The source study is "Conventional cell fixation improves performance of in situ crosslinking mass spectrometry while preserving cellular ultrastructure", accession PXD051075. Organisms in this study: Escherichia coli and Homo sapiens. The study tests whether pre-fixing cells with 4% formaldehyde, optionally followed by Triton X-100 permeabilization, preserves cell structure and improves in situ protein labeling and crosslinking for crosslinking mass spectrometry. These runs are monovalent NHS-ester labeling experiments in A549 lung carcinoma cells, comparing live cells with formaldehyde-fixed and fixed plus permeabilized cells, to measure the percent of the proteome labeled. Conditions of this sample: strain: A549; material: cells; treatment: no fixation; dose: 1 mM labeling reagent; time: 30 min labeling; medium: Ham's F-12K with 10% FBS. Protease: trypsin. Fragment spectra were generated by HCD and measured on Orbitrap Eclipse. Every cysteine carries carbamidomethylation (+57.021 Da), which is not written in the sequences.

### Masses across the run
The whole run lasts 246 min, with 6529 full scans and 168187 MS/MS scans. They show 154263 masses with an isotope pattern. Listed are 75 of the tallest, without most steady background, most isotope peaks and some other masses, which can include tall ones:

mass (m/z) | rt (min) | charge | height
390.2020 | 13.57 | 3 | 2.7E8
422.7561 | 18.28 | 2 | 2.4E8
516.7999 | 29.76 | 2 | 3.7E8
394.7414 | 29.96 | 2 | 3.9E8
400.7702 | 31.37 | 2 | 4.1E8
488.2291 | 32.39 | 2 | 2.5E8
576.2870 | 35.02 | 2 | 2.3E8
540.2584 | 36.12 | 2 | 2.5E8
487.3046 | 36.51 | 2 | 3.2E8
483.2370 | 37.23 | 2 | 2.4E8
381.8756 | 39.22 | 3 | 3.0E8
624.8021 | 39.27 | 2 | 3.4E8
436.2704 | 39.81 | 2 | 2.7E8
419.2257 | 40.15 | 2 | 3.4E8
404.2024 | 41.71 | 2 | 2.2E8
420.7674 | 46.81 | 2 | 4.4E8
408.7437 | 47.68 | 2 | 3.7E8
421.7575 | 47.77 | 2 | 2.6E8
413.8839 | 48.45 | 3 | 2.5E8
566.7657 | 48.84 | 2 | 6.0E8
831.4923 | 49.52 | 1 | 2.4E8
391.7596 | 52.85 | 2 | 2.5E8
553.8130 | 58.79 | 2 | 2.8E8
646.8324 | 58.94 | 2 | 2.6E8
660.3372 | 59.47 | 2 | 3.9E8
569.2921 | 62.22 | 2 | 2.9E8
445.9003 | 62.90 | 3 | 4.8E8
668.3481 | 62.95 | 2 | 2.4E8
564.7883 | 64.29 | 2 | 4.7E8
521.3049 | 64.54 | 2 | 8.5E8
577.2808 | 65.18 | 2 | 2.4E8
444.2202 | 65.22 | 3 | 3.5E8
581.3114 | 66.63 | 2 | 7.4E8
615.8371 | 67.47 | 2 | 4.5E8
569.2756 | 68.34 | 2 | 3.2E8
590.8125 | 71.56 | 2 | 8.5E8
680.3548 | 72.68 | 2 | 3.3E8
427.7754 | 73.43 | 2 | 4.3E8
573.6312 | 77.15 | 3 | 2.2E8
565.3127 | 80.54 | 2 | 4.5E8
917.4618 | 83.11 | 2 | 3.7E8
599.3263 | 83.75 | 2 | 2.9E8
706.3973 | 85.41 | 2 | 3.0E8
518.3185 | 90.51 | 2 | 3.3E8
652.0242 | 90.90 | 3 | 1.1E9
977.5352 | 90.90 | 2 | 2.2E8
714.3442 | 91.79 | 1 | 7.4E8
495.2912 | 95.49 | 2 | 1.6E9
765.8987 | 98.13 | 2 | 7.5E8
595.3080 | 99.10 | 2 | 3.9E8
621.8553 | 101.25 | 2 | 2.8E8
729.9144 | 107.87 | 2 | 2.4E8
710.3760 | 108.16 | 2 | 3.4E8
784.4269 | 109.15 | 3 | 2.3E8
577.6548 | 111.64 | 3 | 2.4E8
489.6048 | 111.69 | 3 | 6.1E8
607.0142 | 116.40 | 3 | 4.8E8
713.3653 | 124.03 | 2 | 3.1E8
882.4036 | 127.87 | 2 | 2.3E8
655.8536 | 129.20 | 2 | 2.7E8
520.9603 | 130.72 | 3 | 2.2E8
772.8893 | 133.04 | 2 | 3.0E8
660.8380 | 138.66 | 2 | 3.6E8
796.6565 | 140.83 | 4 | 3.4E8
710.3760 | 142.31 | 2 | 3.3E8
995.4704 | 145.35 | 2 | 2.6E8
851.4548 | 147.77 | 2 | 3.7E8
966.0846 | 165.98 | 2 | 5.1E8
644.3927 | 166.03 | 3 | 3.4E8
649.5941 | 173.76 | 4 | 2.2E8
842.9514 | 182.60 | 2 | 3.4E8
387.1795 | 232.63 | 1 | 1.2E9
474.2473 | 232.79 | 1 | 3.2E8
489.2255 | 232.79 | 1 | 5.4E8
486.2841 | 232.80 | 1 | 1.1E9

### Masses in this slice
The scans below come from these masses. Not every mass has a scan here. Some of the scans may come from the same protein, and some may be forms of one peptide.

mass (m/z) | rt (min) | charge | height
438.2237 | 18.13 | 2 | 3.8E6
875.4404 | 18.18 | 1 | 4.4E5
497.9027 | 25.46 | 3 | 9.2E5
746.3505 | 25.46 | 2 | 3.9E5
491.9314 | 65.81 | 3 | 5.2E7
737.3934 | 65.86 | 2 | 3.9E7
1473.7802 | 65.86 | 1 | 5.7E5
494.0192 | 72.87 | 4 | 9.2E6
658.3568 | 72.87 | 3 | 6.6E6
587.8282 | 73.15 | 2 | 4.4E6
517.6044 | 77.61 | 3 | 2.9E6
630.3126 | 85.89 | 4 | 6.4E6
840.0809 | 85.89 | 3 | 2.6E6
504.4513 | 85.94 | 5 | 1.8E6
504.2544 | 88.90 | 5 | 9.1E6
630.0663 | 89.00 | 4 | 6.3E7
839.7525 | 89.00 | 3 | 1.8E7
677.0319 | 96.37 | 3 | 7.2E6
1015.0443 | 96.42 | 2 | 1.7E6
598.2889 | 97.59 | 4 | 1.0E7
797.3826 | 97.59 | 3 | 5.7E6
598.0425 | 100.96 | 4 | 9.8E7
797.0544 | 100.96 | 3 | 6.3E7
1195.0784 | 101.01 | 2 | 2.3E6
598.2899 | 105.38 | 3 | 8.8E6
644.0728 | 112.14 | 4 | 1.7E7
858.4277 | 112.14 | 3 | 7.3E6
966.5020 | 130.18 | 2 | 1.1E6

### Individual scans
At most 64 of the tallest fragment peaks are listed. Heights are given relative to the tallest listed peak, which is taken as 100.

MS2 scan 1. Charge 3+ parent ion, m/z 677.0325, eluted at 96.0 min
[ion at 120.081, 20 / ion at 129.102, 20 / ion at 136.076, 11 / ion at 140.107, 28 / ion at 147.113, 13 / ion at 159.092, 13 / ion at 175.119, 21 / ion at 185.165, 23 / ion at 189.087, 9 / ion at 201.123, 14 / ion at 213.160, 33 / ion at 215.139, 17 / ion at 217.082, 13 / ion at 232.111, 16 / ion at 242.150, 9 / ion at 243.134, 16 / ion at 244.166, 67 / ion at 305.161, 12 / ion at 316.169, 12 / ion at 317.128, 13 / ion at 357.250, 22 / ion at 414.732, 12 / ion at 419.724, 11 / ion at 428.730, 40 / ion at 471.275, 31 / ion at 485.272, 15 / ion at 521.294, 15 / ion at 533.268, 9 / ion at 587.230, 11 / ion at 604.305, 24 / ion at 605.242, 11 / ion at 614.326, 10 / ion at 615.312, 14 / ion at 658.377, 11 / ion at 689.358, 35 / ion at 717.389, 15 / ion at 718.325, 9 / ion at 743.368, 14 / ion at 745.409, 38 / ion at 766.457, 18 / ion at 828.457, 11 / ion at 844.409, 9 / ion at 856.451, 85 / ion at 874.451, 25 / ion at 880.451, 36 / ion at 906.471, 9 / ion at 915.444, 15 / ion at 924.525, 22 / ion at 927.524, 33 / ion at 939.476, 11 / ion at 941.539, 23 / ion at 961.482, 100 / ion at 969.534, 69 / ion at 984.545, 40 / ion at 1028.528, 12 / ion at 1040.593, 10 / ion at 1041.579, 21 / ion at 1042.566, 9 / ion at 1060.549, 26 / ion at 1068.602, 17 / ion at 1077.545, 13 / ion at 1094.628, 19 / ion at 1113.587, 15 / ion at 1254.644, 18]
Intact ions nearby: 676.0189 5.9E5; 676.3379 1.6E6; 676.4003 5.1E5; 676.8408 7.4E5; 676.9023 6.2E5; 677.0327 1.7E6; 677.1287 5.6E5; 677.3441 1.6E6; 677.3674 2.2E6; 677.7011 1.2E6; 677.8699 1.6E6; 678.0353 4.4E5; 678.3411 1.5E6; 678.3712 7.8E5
What each peak is: 147.113 y1; 244.166 y2; 357.250 y3; 658.377 y6; 745.409 y7; 874.451 y8; 961.482 y9; 1060.549 y10; 243.134 b2; 615.312 b5; 856.451 b7; 428.730 b7 2+; 969.534 b8; 485.272 b8 2+; 1068.602 b9; 129.102 y1-H2O; 419.724 b7-H2O 2+; 215.139 a2; 828.457 a7; 941.539 a8; 185.165 int. LV-CO; 189.087 int. SE-CO; 213.160 int. LV; 217.082 int. SE; 242.150 int. GK[+56.0262]
Matches:
  IETRDGK[+56.0262]LVSESSDVLPK: 0.90
Protein: Keratin, type II cytoskeletal 8 (KRT8, P05787) (or a close relative)

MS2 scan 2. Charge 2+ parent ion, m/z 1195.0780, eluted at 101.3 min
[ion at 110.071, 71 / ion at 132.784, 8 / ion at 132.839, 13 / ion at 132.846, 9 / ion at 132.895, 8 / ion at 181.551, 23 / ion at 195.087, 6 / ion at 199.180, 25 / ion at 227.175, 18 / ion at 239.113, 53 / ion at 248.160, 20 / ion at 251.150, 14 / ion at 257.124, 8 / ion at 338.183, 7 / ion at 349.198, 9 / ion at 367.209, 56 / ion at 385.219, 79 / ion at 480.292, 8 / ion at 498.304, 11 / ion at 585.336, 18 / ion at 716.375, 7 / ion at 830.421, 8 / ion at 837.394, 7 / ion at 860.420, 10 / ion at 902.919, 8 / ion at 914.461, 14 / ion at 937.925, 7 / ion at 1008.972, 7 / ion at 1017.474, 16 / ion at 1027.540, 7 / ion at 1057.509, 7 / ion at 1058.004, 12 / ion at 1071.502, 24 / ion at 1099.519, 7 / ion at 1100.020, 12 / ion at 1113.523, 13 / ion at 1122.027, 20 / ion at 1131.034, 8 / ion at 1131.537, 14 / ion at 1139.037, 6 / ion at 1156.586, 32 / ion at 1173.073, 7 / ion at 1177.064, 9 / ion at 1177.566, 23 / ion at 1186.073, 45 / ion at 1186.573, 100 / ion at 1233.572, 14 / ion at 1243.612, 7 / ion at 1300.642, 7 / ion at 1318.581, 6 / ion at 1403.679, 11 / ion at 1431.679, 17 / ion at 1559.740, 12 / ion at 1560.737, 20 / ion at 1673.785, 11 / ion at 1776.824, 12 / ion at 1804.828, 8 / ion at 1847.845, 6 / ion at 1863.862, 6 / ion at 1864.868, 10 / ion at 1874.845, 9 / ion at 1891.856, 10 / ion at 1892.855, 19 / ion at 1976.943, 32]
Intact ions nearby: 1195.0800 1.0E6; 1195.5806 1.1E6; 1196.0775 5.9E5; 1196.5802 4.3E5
What each peak is: 248.160 y2; 385.219 y3; 498.304 y4; 585.336 y5; 716.375 y6; 830.421 y7; 1233.572 y11; 1017.474 y18 2+; 227.175 b2; 914.461 b8; 1027.540 b9; 1156.586 b10; 1243.612 b11; 1300.642 b12; 1431.679 b13; 1559.740 b14; 1673.785 b15; 837.394 b15 2+; 1804.828 b16; 902.919 b16 2+; 1891.856 b17; 1071.502 b19 2+; 1122.027 b20 2+; 367.209 y3-H2O; 480.292 y4-H2O; 1008.972 y18-NH3 2+; 1874.845 b17-NH3; 937.925 b17-NH3 2+; 1113.523 b20-NH3 2+; 199.180 a2; 1403.679 a13; 1776.824 a16; 1863.862 a17; 1186.073 p-H2O 2+; 1186.573 p-NH3 2+; 239.113 int. HT; 251.150 int. IH; 338.183 int. SIH; 110.071 imm H; 1560.737 b14 iso1; 1864.868 a17 iso1; 1892.855 b17 iso1
Matches:
  LLEGEESRLESGMQNMSIHTK: 0.99
Protein: Keratin, type II cytoskeletal 8 (KRT8, P05787) (or a close relative)

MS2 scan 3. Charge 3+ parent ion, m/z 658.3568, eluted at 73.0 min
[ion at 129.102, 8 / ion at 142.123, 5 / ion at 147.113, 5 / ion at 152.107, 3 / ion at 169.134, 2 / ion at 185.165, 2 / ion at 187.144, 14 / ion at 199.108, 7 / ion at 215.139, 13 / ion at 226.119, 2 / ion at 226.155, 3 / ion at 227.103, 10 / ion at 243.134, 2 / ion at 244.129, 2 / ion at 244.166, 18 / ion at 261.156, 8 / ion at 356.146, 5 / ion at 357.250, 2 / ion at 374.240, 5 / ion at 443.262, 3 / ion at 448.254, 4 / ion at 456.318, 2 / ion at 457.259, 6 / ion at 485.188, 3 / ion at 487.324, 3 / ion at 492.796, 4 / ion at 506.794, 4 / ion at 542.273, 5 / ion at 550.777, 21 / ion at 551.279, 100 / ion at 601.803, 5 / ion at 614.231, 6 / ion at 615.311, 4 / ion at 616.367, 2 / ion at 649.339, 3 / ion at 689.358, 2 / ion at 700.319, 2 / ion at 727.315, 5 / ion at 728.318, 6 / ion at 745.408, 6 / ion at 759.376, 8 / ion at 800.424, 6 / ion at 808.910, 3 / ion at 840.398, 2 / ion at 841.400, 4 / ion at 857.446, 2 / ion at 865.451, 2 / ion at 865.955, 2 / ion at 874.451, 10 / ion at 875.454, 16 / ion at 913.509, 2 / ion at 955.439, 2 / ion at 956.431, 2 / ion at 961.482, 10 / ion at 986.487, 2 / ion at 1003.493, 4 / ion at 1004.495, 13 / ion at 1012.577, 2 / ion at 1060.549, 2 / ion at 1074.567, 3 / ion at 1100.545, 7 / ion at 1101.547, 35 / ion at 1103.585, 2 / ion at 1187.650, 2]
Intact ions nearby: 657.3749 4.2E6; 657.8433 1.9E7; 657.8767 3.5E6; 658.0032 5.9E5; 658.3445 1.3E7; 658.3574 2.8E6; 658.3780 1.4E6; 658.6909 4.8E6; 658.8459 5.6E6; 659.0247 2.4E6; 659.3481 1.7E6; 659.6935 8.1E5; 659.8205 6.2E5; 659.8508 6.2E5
Compared with scan 1, this peptide measures about 56.03 Da lighter. Recurring here: scan 1's b5, y1, y2, y3, y7, y8, y9 and y10. Shifted by that mass, divided by the ion's charge: that scan's b7 to 800.424, b8 to 913.509, b8 2+ to 457.259, b9 to 1012.577.
What each peak is: 147.113 y1; 244.166 y2; 357.250 y3; 456.318 y4; 745.408 y7; 874.451 y8; 961.482 y9; 1060.549 y10; 243.134 b2; 615.311 b5; 800.424 b7; 913.509 b8; 457.259 b8 2+; 1012.577 b9; 506.794 b9 2+; 759.376 b14 2+; 808.910 b15 2+; 865.451 b16 2+; 129.102 y1-H2O; 226.155 y2-H2O; 448.254 b8-H2O 2+; 649.339 b12-H2O 2+; 215.139 a2; 865.955 b16 2+ iso1
Matches:
  IETRDGKLVSESSDVLPK: 0.99
Protein: Keratin, type II cytoskeletal 8 (KRT8, P05787) (or a close relative)
Further peaks fit a co-eluting peptide: LTPEEEEILNK/2 at m/z 657.84, with 261.156 y2; 374.240 y3; 487.324 y4; 616.367 y5; 1003.493 y8; 1100.545 y9

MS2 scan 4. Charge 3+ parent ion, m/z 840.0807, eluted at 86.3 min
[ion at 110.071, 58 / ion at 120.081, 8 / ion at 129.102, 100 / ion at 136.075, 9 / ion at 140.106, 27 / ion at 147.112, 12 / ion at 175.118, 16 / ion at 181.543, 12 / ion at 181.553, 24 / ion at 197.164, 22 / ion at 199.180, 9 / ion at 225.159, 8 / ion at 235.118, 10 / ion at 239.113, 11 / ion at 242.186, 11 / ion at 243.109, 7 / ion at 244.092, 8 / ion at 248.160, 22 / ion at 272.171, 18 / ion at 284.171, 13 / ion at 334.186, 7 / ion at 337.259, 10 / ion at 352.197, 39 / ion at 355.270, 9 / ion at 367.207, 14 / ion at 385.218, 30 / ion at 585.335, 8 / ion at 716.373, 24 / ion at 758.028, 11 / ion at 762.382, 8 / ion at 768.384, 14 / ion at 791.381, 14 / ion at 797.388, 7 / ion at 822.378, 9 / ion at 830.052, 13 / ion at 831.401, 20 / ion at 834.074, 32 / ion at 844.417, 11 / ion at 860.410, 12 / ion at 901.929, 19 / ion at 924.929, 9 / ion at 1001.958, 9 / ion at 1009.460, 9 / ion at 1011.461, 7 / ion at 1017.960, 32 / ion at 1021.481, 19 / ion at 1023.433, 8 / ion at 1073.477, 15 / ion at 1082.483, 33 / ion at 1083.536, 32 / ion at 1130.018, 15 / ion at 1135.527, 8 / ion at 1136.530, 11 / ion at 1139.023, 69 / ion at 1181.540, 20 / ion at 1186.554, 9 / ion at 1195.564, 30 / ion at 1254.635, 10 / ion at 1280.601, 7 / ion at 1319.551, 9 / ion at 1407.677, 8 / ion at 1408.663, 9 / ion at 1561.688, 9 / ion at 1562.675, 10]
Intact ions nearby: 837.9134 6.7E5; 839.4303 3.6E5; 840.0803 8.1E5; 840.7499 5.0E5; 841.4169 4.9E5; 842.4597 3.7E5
Against scan 2, this peptide measures about 129.08 Da heavier. Shared peaks include scan 2's y2, y3, y5 and y6. Moved by the same mass, divided by the ion's charge: scan 2's b15 2+ to 901.929 (b16 2+ here), b20 2+ to 1186.554 (b21 2+ here).
What each peak is: 147.112 y1; 248.160 y2; 385.218 y3; 585.335 y5; 716.373 y6; 831.401 y7; 860.410 y15 2+; 924.929 y16 2+; 1017.960 y18 2+; 1082.483 y19 2+; 1139.023 y20 2+; 1195.564 y21 2+; 242.186 b2; 355.270 b3; 844.417 b15 2+; 901.929 b16 2+; 1186.554 b21 2+; 129.102 y1-H2O; 367.207 y3-H2O; 1073.477 y9-NH3; 1130.018 y20-H2O 2+; 225.159 b2-NH3; 337.259 b3-H2O; 1001.958 b18-H2O 2+; 834.074 p-H2O 3+; 239.113 int. HT; 244.092 int. QN[+0.9840]; 334.186 int. IHT-H2O; 352.197 int. IHT; 110.071 imm H
Matches:
  KLLEGEESRLESGMQN[+0.9840]MSIHTK: 0.99
Protein: Keratin, type II cytoskeletal 8 (KRT8, P05787) (or a close relative)

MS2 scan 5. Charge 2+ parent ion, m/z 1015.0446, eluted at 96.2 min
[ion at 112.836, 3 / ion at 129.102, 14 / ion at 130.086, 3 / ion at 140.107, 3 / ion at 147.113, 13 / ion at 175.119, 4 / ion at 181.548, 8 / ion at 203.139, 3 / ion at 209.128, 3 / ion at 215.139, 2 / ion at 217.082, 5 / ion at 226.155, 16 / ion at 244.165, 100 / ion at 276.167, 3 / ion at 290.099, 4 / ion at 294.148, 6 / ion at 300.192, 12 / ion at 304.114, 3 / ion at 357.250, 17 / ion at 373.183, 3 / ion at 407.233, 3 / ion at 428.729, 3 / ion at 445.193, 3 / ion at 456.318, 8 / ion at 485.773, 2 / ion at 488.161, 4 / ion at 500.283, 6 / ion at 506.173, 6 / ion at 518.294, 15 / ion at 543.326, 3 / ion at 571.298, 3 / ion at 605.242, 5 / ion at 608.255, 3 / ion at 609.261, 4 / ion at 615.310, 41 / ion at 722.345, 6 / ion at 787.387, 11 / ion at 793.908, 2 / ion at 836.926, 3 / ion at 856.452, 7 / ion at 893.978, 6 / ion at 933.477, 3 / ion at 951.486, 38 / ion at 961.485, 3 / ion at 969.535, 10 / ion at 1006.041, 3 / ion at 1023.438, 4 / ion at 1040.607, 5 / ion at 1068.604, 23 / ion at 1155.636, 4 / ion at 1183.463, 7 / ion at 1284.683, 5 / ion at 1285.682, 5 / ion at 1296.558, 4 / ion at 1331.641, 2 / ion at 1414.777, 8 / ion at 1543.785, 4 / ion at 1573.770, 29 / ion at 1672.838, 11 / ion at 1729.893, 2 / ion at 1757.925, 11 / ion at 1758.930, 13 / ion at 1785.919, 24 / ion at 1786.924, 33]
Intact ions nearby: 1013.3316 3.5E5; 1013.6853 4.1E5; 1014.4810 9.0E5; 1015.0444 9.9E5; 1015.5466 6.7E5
The same neutral mass as scan 1, at another charge and at about the same time. The peaks in common include scan 1's b5, b7, b8, b9, y1, y2, y3 and y9.
What each peak is: 147.113 y1; 244.165 y2; 357.250 y3; 456.318 y4; 961.485 y9; 1414.777 y13; 893.978 y16 2+; 500.283 b4; 615.310 b5; 856.452 b7; 969.535 b8; 1068.604 b9; 1155.636 b10; 1284.683 b11; 1573.770 b14; 787.387 b14 2+; 1672.838 b15; 836.926 b15 2+; 1785.919 b16; 129.102 y1-H2O; 130.086 y1-NH3; 226.155 y2-H2O; 933.477 b17-NH3 2+; 215.139 a2; 1040.607 a9; 1757.925 a16; 1006.041 p-H2O 2+; 217.082 int. SE; 290.099 int. SSD; 300.192 int. LVS; 304.114 int. SES; 373.183 int. TRD; 1285.682 b11 iso1; 1758.930 a16 iso1; 1786.924 b16 iso1
Matches:
  IETRDGK[+56.0262]LVSESSDVLPK: 0.90
Protein: Keratin, type II cytoskeletal 8 (KRT8, P05787) (or a close relative)

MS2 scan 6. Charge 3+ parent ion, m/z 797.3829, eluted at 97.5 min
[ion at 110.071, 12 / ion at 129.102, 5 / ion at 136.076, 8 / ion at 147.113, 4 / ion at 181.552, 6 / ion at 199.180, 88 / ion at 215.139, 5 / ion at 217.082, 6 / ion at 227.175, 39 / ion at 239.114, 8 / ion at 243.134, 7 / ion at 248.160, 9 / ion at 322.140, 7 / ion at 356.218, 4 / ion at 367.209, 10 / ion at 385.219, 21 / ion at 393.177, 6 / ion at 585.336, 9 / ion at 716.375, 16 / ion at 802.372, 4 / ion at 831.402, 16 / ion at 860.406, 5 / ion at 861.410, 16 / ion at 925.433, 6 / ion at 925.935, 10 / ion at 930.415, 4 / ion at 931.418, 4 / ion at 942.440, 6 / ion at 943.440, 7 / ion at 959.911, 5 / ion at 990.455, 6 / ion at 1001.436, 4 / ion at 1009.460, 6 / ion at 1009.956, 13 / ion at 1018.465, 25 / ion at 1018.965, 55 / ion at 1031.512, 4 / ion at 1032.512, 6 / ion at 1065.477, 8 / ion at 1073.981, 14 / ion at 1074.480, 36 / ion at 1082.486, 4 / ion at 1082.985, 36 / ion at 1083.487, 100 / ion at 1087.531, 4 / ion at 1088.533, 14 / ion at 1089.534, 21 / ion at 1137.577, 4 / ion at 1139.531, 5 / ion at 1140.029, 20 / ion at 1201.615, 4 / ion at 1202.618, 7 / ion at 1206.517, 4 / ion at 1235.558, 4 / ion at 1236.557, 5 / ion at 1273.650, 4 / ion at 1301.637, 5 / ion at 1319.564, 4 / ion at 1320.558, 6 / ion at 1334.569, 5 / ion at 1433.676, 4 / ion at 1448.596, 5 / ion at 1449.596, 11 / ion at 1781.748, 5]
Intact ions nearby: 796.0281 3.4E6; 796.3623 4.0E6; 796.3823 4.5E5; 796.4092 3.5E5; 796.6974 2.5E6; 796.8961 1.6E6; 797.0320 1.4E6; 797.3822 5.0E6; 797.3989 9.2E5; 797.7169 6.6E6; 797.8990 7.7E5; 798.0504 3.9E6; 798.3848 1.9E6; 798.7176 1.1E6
Against scan 2, this peptide measures about 0.99 Da heavier. Shared peaks include scan 2's b2, y2, y3, y5 and y6. Moved by the same mass: scan 2's y7 to 831.402.
What each peak is: 147.113 y1; 248.160 y2; 385.219 y3; 585.336 y5; 716.375 y6; 831.402 y7; 860.406 y15 2+; 1082.486 y19 2+; 227.175 b2; 356.218 b3; 129.102 y1-H2O; 367.209 y3-H2O; 942.440 y8-NH3; 1009.460 y18-NH3 2+; 1073.981 y19-NH3 2+; 199.180 a2; 110.071 imm H; 943.440 y8-NH3 iso1; 1009.956 y18-NH3 2+ iso1
Matches:
  LLEGEESRLESGMQN[+0.9840]MSIHTK: 0.90
Protein: Keratin, type II cytoskeletal 8 (KRT8, P05787) (or a close relative)

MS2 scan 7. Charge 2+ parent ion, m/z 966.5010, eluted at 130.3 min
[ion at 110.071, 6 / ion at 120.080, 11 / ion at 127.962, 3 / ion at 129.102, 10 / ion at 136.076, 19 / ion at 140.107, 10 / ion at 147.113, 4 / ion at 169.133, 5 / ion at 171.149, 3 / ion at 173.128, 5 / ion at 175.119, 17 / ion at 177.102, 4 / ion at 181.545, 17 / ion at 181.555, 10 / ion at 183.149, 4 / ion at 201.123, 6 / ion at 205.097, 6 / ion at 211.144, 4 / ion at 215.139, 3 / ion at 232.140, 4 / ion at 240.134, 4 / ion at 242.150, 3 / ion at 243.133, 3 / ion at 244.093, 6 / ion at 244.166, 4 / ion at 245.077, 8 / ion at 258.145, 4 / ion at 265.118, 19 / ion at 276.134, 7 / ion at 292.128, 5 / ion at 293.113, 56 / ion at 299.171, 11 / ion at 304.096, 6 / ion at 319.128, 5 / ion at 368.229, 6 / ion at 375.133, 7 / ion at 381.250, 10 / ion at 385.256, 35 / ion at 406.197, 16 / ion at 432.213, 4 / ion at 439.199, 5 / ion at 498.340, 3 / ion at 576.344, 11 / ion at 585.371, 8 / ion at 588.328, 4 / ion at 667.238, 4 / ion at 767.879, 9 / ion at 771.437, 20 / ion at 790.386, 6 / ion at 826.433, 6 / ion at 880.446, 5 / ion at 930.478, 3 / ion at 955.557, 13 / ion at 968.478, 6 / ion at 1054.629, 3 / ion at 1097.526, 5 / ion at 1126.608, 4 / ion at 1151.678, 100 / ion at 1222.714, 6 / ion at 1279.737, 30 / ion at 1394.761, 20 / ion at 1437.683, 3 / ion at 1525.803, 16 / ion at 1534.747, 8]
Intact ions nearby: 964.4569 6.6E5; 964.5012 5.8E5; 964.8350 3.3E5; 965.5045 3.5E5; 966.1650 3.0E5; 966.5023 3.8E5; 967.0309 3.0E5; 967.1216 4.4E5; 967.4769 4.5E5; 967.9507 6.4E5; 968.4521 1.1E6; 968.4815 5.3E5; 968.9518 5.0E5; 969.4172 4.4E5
What each peak is: 175.119 y1; 385.256 y3; 498.340 y4; 585.371 y5; 771.437 y7; 955.557 y8; 1054.629 y9; 1151.678 y10; 576.344 y10 2+; 1222.714 y11; 1279.737 y12; 1394.761 y13; 1525.803 y14; 293.113 b2; 406.197 b3; 368.229 y3-NH3; 265.118 a2; 173.128 int. SI-CO; 183.149 int. IP-CO; 201.123 int. SI; 211.144 int. IP; 215.139 int. EI-CO; 242.150 int. K[+56.0262]G; 243.133 int. EI; 244.093 int. DGA; 304.096 int. MDG; 375.133 int. MDGA; 381.250 int. PVK[+56.0262]; 136.076 imm Y
Matches:
  YEIMDGAPVK[+56.0262]GESIPIR isolated at M+1: 0.90
Protein: Vacuolar protein sorting-associated protein 26A (VPS26A, O75436)

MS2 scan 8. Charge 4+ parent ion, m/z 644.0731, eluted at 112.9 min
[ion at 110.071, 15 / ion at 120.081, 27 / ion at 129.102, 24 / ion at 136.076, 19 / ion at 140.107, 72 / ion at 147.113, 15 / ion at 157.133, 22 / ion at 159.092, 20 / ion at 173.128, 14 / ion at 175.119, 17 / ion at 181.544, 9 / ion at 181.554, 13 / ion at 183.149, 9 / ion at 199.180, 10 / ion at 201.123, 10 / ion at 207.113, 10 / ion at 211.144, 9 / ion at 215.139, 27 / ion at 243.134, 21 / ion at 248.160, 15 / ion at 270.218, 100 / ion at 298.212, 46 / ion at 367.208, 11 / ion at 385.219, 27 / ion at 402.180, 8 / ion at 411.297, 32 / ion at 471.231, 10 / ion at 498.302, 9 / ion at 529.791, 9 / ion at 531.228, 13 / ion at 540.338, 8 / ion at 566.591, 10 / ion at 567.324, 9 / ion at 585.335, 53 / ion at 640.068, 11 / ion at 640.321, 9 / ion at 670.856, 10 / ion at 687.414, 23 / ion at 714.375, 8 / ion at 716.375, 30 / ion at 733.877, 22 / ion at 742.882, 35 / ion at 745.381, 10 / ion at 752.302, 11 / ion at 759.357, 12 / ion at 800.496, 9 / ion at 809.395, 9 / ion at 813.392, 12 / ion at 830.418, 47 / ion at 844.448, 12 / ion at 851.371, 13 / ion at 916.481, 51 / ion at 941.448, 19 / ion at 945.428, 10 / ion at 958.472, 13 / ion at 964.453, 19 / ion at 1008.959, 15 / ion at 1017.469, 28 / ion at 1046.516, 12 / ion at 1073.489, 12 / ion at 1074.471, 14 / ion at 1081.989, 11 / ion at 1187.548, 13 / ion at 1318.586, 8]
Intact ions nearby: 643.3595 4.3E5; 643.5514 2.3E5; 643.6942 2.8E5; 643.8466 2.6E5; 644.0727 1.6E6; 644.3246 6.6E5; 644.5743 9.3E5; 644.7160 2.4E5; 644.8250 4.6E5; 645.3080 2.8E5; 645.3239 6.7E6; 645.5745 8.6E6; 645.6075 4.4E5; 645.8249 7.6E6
Relative to scan 4, the neutral mass is about 55.04 Da heavier. Shared peaks include scan 4's y1, y2, y3, y5 and y6.
What each peak is: 147.113 y1; 248.160 y2; 385.219 y3; 498.302 y4; 585.335 y5; 716.375 y6; 830.418 y7; 958.472 y8; 1017.469 y18 2+; 1081.989 y19 2+; 759.357 y20 3+; 298.212 b2; 411.297 b3; 540.338 b4; 670.856 b11 2+; 714.375 b12 2+; 742.882 b13 2+; 129.102 y1-H2O; 367.208 y3-H2O; 567.324 y5-H2O; 813.392 y7-NH3; 941.448 y8-NH3; 471.231 y8-NH3 2+; 1008.959 y18-NH3 2+; 1073.489 y19-NH3 2+; 733.877 b13-H2O 2+; 157.133 a1; 270.218 a2; 173.128 int. SI-CO; 201.123 int. SI; 215.139 int. LE-CO; 243.134 int. LE; 110.071 imm H
Matches:
  K[+56.0262]LLEGEESRLESGMQNMSIHTK: 0.85
Protein: Keratin, type II cytoskeletal 8 (KRT8, P05787) (or a close relative)

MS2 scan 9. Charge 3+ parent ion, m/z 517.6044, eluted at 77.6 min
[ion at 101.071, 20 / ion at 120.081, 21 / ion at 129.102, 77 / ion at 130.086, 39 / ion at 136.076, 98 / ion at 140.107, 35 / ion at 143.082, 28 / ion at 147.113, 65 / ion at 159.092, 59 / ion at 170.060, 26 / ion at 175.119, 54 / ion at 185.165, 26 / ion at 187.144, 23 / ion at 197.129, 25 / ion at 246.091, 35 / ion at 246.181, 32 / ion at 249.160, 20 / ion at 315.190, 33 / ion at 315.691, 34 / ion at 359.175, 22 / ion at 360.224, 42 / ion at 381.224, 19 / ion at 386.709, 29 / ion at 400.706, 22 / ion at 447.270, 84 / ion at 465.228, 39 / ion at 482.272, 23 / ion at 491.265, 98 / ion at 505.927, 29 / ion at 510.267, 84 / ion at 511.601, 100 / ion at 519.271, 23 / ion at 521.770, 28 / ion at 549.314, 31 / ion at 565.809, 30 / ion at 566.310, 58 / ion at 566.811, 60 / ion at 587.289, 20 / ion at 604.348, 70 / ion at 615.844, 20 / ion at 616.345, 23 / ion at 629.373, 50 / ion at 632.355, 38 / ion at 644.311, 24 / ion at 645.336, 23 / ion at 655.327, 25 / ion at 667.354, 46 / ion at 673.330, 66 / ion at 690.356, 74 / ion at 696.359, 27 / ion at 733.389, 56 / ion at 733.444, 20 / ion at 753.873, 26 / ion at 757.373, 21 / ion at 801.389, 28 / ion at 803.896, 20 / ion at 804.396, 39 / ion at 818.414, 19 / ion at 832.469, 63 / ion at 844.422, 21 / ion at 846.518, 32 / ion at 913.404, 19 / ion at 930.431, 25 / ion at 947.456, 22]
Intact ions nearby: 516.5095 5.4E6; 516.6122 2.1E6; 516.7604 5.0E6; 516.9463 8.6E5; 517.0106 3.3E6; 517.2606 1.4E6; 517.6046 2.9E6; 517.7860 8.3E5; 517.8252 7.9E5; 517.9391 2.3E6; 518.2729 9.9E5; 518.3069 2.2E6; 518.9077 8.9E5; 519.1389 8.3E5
What each peak is: 147.113 y1; 246.181 y2; 360.224 y3; 491.265 y4; 604.348 y5; 733.389 y6; 655.327 y10 2+; 690.356 b5; 818.414 b6; 947.456 b7; 129.102 y1-H2O; 130.086 y1-NH3; 844.422 y7-NH3; 381.224 b3-NH3; 510.267 b4-NH3; 673.330 b5-NH3; 801.389 b6-NH3; 400.706 b6-H2O 2+; 930.431 b7-NH3; 465.228 b7-H2O 2+; 521.770 b8-H2O 2+; 587.289 b9-H2O 2+; 644.311 b10-H2O 2+; 101.071 a1; 511.601 p-H2O 3+; 246.091 int. MN; 359.175 int. LMN; 136.076 imm Y
Matches:
  QLREYQELMNVK: 0.99
Protein: Keratin, type II cytoskeletal 8 (KRT8, P05787) (or a close relative)

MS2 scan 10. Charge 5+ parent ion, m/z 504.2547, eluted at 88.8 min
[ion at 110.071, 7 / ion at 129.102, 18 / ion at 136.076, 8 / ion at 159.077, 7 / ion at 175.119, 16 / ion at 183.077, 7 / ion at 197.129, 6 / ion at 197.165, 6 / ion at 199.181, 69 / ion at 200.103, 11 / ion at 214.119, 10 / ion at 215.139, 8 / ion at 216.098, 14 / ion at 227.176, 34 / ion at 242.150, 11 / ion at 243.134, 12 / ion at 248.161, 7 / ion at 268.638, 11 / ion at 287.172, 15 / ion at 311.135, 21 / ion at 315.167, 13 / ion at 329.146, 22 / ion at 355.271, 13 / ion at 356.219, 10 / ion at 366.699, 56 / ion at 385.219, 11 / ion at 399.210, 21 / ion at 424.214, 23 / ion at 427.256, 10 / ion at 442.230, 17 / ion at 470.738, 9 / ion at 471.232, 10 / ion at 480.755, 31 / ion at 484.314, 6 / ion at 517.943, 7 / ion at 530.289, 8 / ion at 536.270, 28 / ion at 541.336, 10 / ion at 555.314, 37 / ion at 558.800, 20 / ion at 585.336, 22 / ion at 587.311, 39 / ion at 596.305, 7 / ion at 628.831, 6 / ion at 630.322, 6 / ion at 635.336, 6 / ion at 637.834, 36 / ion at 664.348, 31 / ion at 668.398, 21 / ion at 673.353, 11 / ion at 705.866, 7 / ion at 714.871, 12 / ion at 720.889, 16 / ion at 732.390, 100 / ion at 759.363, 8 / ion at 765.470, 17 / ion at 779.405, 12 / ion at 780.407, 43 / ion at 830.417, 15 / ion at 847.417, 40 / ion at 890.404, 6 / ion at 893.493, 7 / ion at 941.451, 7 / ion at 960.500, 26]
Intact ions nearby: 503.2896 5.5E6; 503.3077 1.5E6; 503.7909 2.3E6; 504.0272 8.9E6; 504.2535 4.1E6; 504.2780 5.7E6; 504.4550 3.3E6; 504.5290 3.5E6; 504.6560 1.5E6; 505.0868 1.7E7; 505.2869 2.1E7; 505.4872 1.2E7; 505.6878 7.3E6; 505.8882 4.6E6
Relative to scan 4, this peptide measures about 0.98 Da lighter. Shared peaks include that scan's b3, y2, y3 and y5. Shifted by that mass: scan 4's y7 to 830.417.
What each peak is: 248.161 y2; 385.219 y3; 585.336 y5; 830.417 y7; 759.363 y20 3+; 355.271 b3; 484.314 b4; 541.336 b5; 714.871 b13 2+; 129.102 y1-H2O; 941.451 y8-NH3; 470.738 y8-H2O 2+; 471.232 y8-NH3 2+; 705.866 b13-H2O 2+; 110.071 imm H
Matches:
  KLLEGEESRLESGMQNMSIHTK: 0.90
Protein: Keratin, type II cytoskeletal 8 (KRT8, P05787) (or a close relative)
Further peaks fit a co-eluting peptide: LLEAQIATGGVIDPVHSHR/4 at m/z 504.03, with 175.119 y1; 227.176 b2; 356.219 b3; 399.210 y3; 427.256 b4; 536.270 y4; 555.314 b5; 635.336 y5; 668.398 b6; 732.390 y6; 847.417 y7; 960.500 y8

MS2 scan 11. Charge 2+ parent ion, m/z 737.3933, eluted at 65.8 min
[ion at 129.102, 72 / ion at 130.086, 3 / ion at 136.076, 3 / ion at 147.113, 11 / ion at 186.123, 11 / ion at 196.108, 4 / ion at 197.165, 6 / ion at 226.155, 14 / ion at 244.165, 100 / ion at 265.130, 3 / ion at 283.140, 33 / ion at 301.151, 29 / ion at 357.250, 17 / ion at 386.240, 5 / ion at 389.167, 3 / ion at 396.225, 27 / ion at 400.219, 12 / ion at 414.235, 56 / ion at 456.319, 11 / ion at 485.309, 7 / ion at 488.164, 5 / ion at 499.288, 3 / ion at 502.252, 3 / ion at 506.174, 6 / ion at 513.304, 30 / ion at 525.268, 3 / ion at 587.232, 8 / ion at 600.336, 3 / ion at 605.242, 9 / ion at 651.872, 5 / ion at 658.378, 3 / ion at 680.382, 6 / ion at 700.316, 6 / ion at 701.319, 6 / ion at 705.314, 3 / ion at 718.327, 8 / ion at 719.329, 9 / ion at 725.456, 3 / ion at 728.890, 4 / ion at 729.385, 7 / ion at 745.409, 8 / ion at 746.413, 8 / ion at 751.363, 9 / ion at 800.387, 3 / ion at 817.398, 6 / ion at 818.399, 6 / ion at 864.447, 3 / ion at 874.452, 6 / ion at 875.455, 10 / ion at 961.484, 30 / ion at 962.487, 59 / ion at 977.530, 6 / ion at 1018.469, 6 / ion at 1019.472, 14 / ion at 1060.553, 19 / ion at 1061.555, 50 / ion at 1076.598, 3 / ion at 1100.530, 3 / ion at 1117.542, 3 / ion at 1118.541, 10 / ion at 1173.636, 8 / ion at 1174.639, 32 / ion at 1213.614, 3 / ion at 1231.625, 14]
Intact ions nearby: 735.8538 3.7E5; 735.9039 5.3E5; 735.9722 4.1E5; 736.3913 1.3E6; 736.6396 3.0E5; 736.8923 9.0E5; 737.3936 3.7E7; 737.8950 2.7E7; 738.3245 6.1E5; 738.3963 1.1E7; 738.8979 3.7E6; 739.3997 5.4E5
Against scan 3, this peptide measures about 499.28 Da lighter. Recurring here: that scan's y1, y2, y3, y4, y7, y8, y9 and y10. Shifted by that mass: scan 3's b7 to 301.151 (b3 here), b8 to 414.235 (b4 here), b9 to 513.304 (b5 here).
What each peak is: 147.113 y1; 244.165 y2; 357.250 y3; 456.319 y4; 658.378 y6; 745.409 y7; 874.452 y8; 961.484 y9; 1060.553 y10; 1173.636 y11; 301.151 b3; 414.235 b4; 513.304 b5; 600.336 b6; 729.385 b7; 1018.469 b10; 1117.542 b11; 129.102 y1-H2O; 130.086 y1-NH3; 226.155 y2-H2O; 283.140 b3-H2O; 396.225 b4-H2O; 386.240 a4; 485.309 a5; 186.123 int. GK; 389.167 int. SSDV
Matches:
  DGKLVSESSDVLPK: 0.99
Protein: Keratin, type II cytoskeletal 8 (KRT8, P05787) (or a close relative)

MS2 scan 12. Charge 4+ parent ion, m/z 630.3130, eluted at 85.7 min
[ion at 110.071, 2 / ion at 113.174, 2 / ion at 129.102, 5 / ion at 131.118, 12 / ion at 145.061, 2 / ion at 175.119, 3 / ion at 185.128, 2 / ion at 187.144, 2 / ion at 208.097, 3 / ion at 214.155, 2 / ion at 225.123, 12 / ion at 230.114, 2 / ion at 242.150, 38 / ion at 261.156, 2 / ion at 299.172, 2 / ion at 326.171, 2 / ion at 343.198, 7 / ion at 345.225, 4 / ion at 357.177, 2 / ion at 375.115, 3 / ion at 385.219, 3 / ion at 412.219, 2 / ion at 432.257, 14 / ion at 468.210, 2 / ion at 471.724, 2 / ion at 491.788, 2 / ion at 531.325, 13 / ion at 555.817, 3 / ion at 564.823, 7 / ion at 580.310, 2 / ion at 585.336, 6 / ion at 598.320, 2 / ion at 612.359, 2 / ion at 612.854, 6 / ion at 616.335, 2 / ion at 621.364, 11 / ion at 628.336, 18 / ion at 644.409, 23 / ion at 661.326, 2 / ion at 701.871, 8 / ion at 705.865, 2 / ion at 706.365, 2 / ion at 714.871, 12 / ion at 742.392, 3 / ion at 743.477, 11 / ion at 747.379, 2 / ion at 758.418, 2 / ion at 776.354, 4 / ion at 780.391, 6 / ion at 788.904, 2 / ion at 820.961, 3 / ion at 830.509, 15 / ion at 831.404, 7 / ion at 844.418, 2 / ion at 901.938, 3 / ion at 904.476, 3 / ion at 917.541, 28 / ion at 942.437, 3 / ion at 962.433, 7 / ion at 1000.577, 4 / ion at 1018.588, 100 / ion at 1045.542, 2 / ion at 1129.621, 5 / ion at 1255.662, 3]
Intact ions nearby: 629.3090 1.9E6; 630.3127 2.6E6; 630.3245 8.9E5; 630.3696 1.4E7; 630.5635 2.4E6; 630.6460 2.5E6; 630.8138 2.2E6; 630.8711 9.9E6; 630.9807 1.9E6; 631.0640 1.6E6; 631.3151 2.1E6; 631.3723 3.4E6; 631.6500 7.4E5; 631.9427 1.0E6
Same neutral mass as scan 4, in a different charge state. The peaks in common include scan 4's b15 2+, b16 2+, y3, y5 and y7.
What each peak is: 385.219 y3; 585.336 y5; 831.404 y7; 714.871 b13 2+; 780.391 b14 2+; 844.418 b15 2+; 901.938 b16 2+; 129.102 y1-H2O; 942.437 y8-NH3; 471.724 y8-NH3 2+; 705.865 b13-H2O 2+; 110.071 imm H; 706.365 b13-H2O 2+ iso1
Matches:
  KLLEGEESRLESGMQN[+0.9840]MSIHTK: 0.90
Protein: Keratin, type II cytoskeletal 8 (KRT8, P05787) (or a close relative)

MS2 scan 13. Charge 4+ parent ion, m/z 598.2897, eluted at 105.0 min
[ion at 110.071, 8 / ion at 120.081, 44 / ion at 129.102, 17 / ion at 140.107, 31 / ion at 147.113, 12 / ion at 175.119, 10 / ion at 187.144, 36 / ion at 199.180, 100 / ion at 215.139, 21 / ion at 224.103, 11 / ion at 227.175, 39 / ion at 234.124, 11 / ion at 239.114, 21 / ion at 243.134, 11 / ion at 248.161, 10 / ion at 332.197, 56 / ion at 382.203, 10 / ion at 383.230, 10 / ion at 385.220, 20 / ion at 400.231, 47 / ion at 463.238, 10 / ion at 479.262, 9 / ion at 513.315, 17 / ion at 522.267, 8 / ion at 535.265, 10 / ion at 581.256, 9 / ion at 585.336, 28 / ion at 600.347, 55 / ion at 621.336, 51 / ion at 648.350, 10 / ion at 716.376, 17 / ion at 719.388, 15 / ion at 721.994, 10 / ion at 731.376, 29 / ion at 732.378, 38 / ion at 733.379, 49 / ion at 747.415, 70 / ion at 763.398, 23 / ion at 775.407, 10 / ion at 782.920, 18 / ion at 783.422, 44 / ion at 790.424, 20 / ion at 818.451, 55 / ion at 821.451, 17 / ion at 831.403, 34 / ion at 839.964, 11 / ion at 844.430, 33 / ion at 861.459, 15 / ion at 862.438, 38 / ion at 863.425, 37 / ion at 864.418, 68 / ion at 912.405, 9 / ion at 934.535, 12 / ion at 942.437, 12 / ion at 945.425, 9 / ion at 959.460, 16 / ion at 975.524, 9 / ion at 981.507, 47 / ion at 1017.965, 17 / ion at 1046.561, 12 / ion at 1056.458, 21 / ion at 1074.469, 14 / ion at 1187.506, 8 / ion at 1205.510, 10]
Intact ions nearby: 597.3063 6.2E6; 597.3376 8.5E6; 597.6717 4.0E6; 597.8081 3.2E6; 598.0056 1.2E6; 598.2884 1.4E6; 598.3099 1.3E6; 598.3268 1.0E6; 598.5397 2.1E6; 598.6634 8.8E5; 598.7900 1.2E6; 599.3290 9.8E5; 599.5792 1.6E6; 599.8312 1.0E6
Same neutral mass as scan 6, in a different charge state, but 8 min later. Shared peaks include scan 6's b2, y1, y2, y3, y5, y6 and y7.
What each peak is: 147.113 y1; 248.161 y2; 385.220 y3; 585.336 y5; 716.376 y6; 831.403 y7; 959.460 y8; 1017.965 y18 2+; 721.994 y19 3+; 227.175 b2; 129.102 y1-H2O; 942.437 y8-NH3; 199.180 a2; 110.071 imm H
Matches:
  LLEGEESRLESGMQN[+0.9840]MSIHTK: 0.90
Protein: Keratin, type II cytoskeletal 8 (KRT8, P05787) (or a close relative)

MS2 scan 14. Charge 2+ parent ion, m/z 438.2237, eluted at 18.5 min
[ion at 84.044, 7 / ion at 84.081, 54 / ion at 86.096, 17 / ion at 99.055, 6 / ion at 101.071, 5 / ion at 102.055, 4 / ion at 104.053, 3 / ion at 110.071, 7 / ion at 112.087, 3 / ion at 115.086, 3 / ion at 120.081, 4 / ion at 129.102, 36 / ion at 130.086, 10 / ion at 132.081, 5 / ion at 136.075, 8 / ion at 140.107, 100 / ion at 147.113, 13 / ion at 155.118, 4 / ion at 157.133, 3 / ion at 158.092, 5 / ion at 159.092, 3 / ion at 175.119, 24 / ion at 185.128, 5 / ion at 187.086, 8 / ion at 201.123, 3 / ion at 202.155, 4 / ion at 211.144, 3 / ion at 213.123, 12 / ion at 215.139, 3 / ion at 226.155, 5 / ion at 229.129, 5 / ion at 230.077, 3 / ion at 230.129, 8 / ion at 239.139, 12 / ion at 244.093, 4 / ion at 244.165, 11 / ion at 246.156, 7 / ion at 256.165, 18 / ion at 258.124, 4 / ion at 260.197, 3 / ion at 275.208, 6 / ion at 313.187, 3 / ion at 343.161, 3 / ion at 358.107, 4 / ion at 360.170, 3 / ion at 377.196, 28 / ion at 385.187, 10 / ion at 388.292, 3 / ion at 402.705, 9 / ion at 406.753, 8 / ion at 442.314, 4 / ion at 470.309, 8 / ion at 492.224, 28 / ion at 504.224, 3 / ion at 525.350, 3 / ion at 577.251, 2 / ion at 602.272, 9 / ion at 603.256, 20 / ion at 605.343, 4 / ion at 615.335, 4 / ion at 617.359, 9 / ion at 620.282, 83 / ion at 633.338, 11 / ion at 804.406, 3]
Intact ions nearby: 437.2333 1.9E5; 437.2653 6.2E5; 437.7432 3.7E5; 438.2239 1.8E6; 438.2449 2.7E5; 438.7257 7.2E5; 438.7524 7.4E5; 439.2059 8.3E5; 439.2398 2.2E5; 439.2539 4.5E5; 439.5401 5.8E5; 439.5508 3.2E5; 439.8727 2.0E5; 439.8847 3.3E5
What each peak is: 175.119 y1; 246.156 y2; 377.196 y3; 492.224 y4; 620.282 y5; 804.406 y6; 402.705 y6 2+; 256.165 b2; 158.092 y1-NH3; 229.129 y2-NH3; 360.170 y3-NH3; 602.272 y5-H2O; 603.256 y5-NH3; 239.139 b2-NH3; 84.044 imm Q-NH3; 101.071 imm Q; 104.053 imm M; 112.087 imm R-NH3
Matches:
  AK[+56.0262]QDMAR: 0.90
Protein: Keratin, type II cytoskeletal 8 (KRT8, P05787) (or a close relative)

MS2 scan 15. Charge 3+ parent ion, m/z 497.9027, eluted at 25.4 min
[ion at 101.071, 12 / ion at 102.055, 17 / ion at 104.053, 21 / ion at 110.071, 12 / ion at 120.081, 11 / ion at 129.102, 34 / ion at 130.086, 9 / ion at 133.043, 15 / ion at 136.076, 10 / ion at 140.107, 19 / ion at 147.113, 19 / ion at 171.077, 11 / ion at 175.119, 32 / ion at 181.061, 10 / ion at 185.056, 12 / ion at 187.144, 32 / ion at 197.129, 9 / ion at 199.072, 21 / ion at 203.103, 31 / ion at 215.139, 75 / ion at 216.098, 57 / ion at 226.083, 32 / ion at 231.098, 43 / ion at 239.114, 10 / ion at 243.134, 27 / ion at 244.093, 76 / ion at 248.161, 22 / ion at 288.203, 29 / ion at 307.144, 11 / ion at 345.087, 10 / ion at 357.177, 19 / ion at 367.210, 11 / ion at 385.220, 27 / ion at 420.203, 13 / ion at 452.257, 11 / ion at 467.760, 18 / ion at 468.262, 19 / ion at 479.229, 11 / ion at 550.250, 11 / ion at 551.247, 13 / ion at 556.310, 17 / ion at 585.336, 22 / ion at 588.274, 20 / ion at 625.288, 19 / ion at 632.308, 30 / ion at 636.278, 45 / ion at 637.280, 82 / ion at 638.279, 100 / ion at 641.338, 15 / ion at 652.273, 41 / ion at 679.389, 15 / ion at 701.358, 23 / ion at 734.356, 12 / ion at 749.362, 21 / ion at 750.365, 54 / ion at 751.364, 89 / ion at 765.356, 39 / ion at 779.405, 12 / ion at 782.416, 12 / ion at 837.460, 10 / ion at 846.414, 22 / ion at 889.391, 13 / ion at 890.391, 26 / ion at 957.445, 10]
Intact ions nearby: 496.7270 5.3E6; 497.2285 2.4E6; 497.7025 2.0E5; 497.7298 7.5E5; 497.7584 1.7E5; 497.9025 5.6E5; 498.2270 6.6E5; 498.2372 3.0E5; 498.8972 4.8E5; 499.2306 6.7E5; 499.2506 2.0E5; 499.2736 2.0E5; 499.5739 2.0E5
Relative to scan 2, the neutral mass is about 897.46 Da lighter. The peaks in common include that scan's y2, y3 and y5.
What each peak is: 147.113 y1; 248.161 y2; 385.220 y3; 585.336 y5; 846.414 y7; 625.288 y11 2+; 243.134 b2; 129.102 y1-H2O; 130.086 y1-NH3; 367.210 y3-H2O; 782.416 y7-CH4SO; 957.445 y8-NH3; 479.229 y8-NH3 2+; 215.139 a2; 101.071 imm Q; 102.055 imm E; 104.053 imm M; 110.071 imm H
Matches:
  LESGMQNM[+15.9949]SIHTK: 0.99
Protein: Keratin, type II cytoskeletal 8 (KRT8, P05787) (or a close relative)
Further peaks fit a co-eluting peptide: NEISEMNR/2 at m/z 496.73, with 175.119 y1; 244.093 b2; 357.177 b3; 420.203 y3; 636.278 y5; 749.362 y6

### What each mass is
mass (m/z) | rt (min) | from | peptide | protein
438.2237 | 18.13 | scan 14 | AK[+56.0262]QDMAR | KRT8 (or a close relative)
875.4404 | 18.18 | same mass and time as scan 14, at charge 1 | AK[+56.0262]QDMAR | KRT8 (or a close relative)
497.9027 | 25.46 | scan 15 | LESGMQNM[+15.9949]SIHTK | KRT8 (or a close relative)
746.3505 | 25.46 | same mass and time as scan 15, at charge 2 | LESGMQNM[+15.9949]SIHTK | KRT8 (or a close relative)
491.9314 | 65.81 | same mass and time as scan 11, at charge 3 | DGKLVSESSDVLPK | KRT8 (or a close relative)
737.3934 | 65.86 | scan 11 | DGKLVSESSDVLPK | KRT8 (or a close relative)
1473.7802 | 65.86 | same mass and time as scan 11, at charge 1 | DGKLVSESSDVLPK | KRT8 (or a close relative)
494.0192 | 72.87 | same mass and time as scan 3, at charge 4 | IETRDGKLVSESSDVLPK | KRT8 (or a close relative)
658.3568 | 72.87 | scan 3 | IETRDGKLVSESSDVLPK | KRT8 (or a close relative)
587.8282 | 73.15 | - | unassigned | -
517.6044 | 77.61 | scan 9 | QLREYQELMNVK | KRT8 (or a close relative)
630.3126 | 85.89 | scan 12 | KLLEGEESRLESGMQN[+0.9840]MSIHTK | KRT8 (or a close relative)
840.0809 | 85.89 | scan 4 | KLLEGEESRLESGMQN[+0.9840]MSIHTK | KRT8 (or a close relative)
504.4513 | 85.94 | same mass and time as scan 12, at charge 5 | KLLEGEESRLESGMQN[+0.9840]MSIHTK | KRT8 (or a close relative)
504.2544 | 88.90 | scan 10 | KLLEGEESRLESGMQNMSIHTK | KRT8 (or a close relative)
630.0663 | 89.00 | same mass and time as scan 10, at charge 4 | KLLEGEESRLESGMQNMSIHTK | KRT8 (or a close relative)
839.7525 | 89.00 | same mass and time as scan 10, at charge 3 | KLLEGEESRLESGMQNMSIHTK | KRT8 (or a close relative)
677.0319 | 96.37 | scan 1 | IETRDGK[+56.0262]LVSESSDVLPK | KRT8 (or a close relative)
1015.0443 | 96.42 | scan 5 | IETRDGK[+56.0262]LVSESSDVLPK | KRT8 (or a close relative)
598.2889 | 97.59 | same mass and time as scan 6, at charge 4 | LLEGEESRLESGMQN[+0.9840]MSIHTK | KRT8 (or a close relative)
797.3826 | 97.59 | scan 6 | LLEGEESRLESGMQN[+0.9840]MSIHTK | KRT8 (or a close relative)
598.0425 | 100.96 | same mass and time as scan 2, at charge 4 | LLEGEESRLESGMQNMSIHTK | KRT8 (or a close relative)
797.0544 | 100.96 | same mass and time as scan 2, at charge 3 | LLEGEESRLESGMQNMSIHTK | KRT8 (or a close relative)
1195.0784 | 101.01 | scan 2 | LLEGEESRLESGMQNMSIHTK | KRT8 (or a close relative)
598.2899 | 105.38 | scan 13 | LLEGEESRLESGMQN[+0.9840]MSIHTK | KRT8 (or a close relative)
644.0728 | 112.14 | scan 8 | K[+56.0262]LLEGEESRLESGMQNMSIHTK | KRT8 (or a close relative)
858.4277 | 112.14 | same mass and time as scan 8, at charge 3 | K[+56.0262]LLEGEESRLESGMQNMSIHTK | KRT8 (or a close relative)
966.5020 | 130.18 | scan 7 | YEIMDGAPVK[+56.0262]GESIPIR isolated at M+1 | VPS26A

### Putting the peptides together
- Scans 1, 2, 3, 4, 5, 6, 8, 9, 10, 11, 12, 13, 14 and 15: 7 peptides of Keratin, type II cytoskeletal 8 (KRT8, P05787). These scans cover residues 363-381, 393-414 and 466-483 of its 483 residues. 1 of the peptides could also come from a close relative.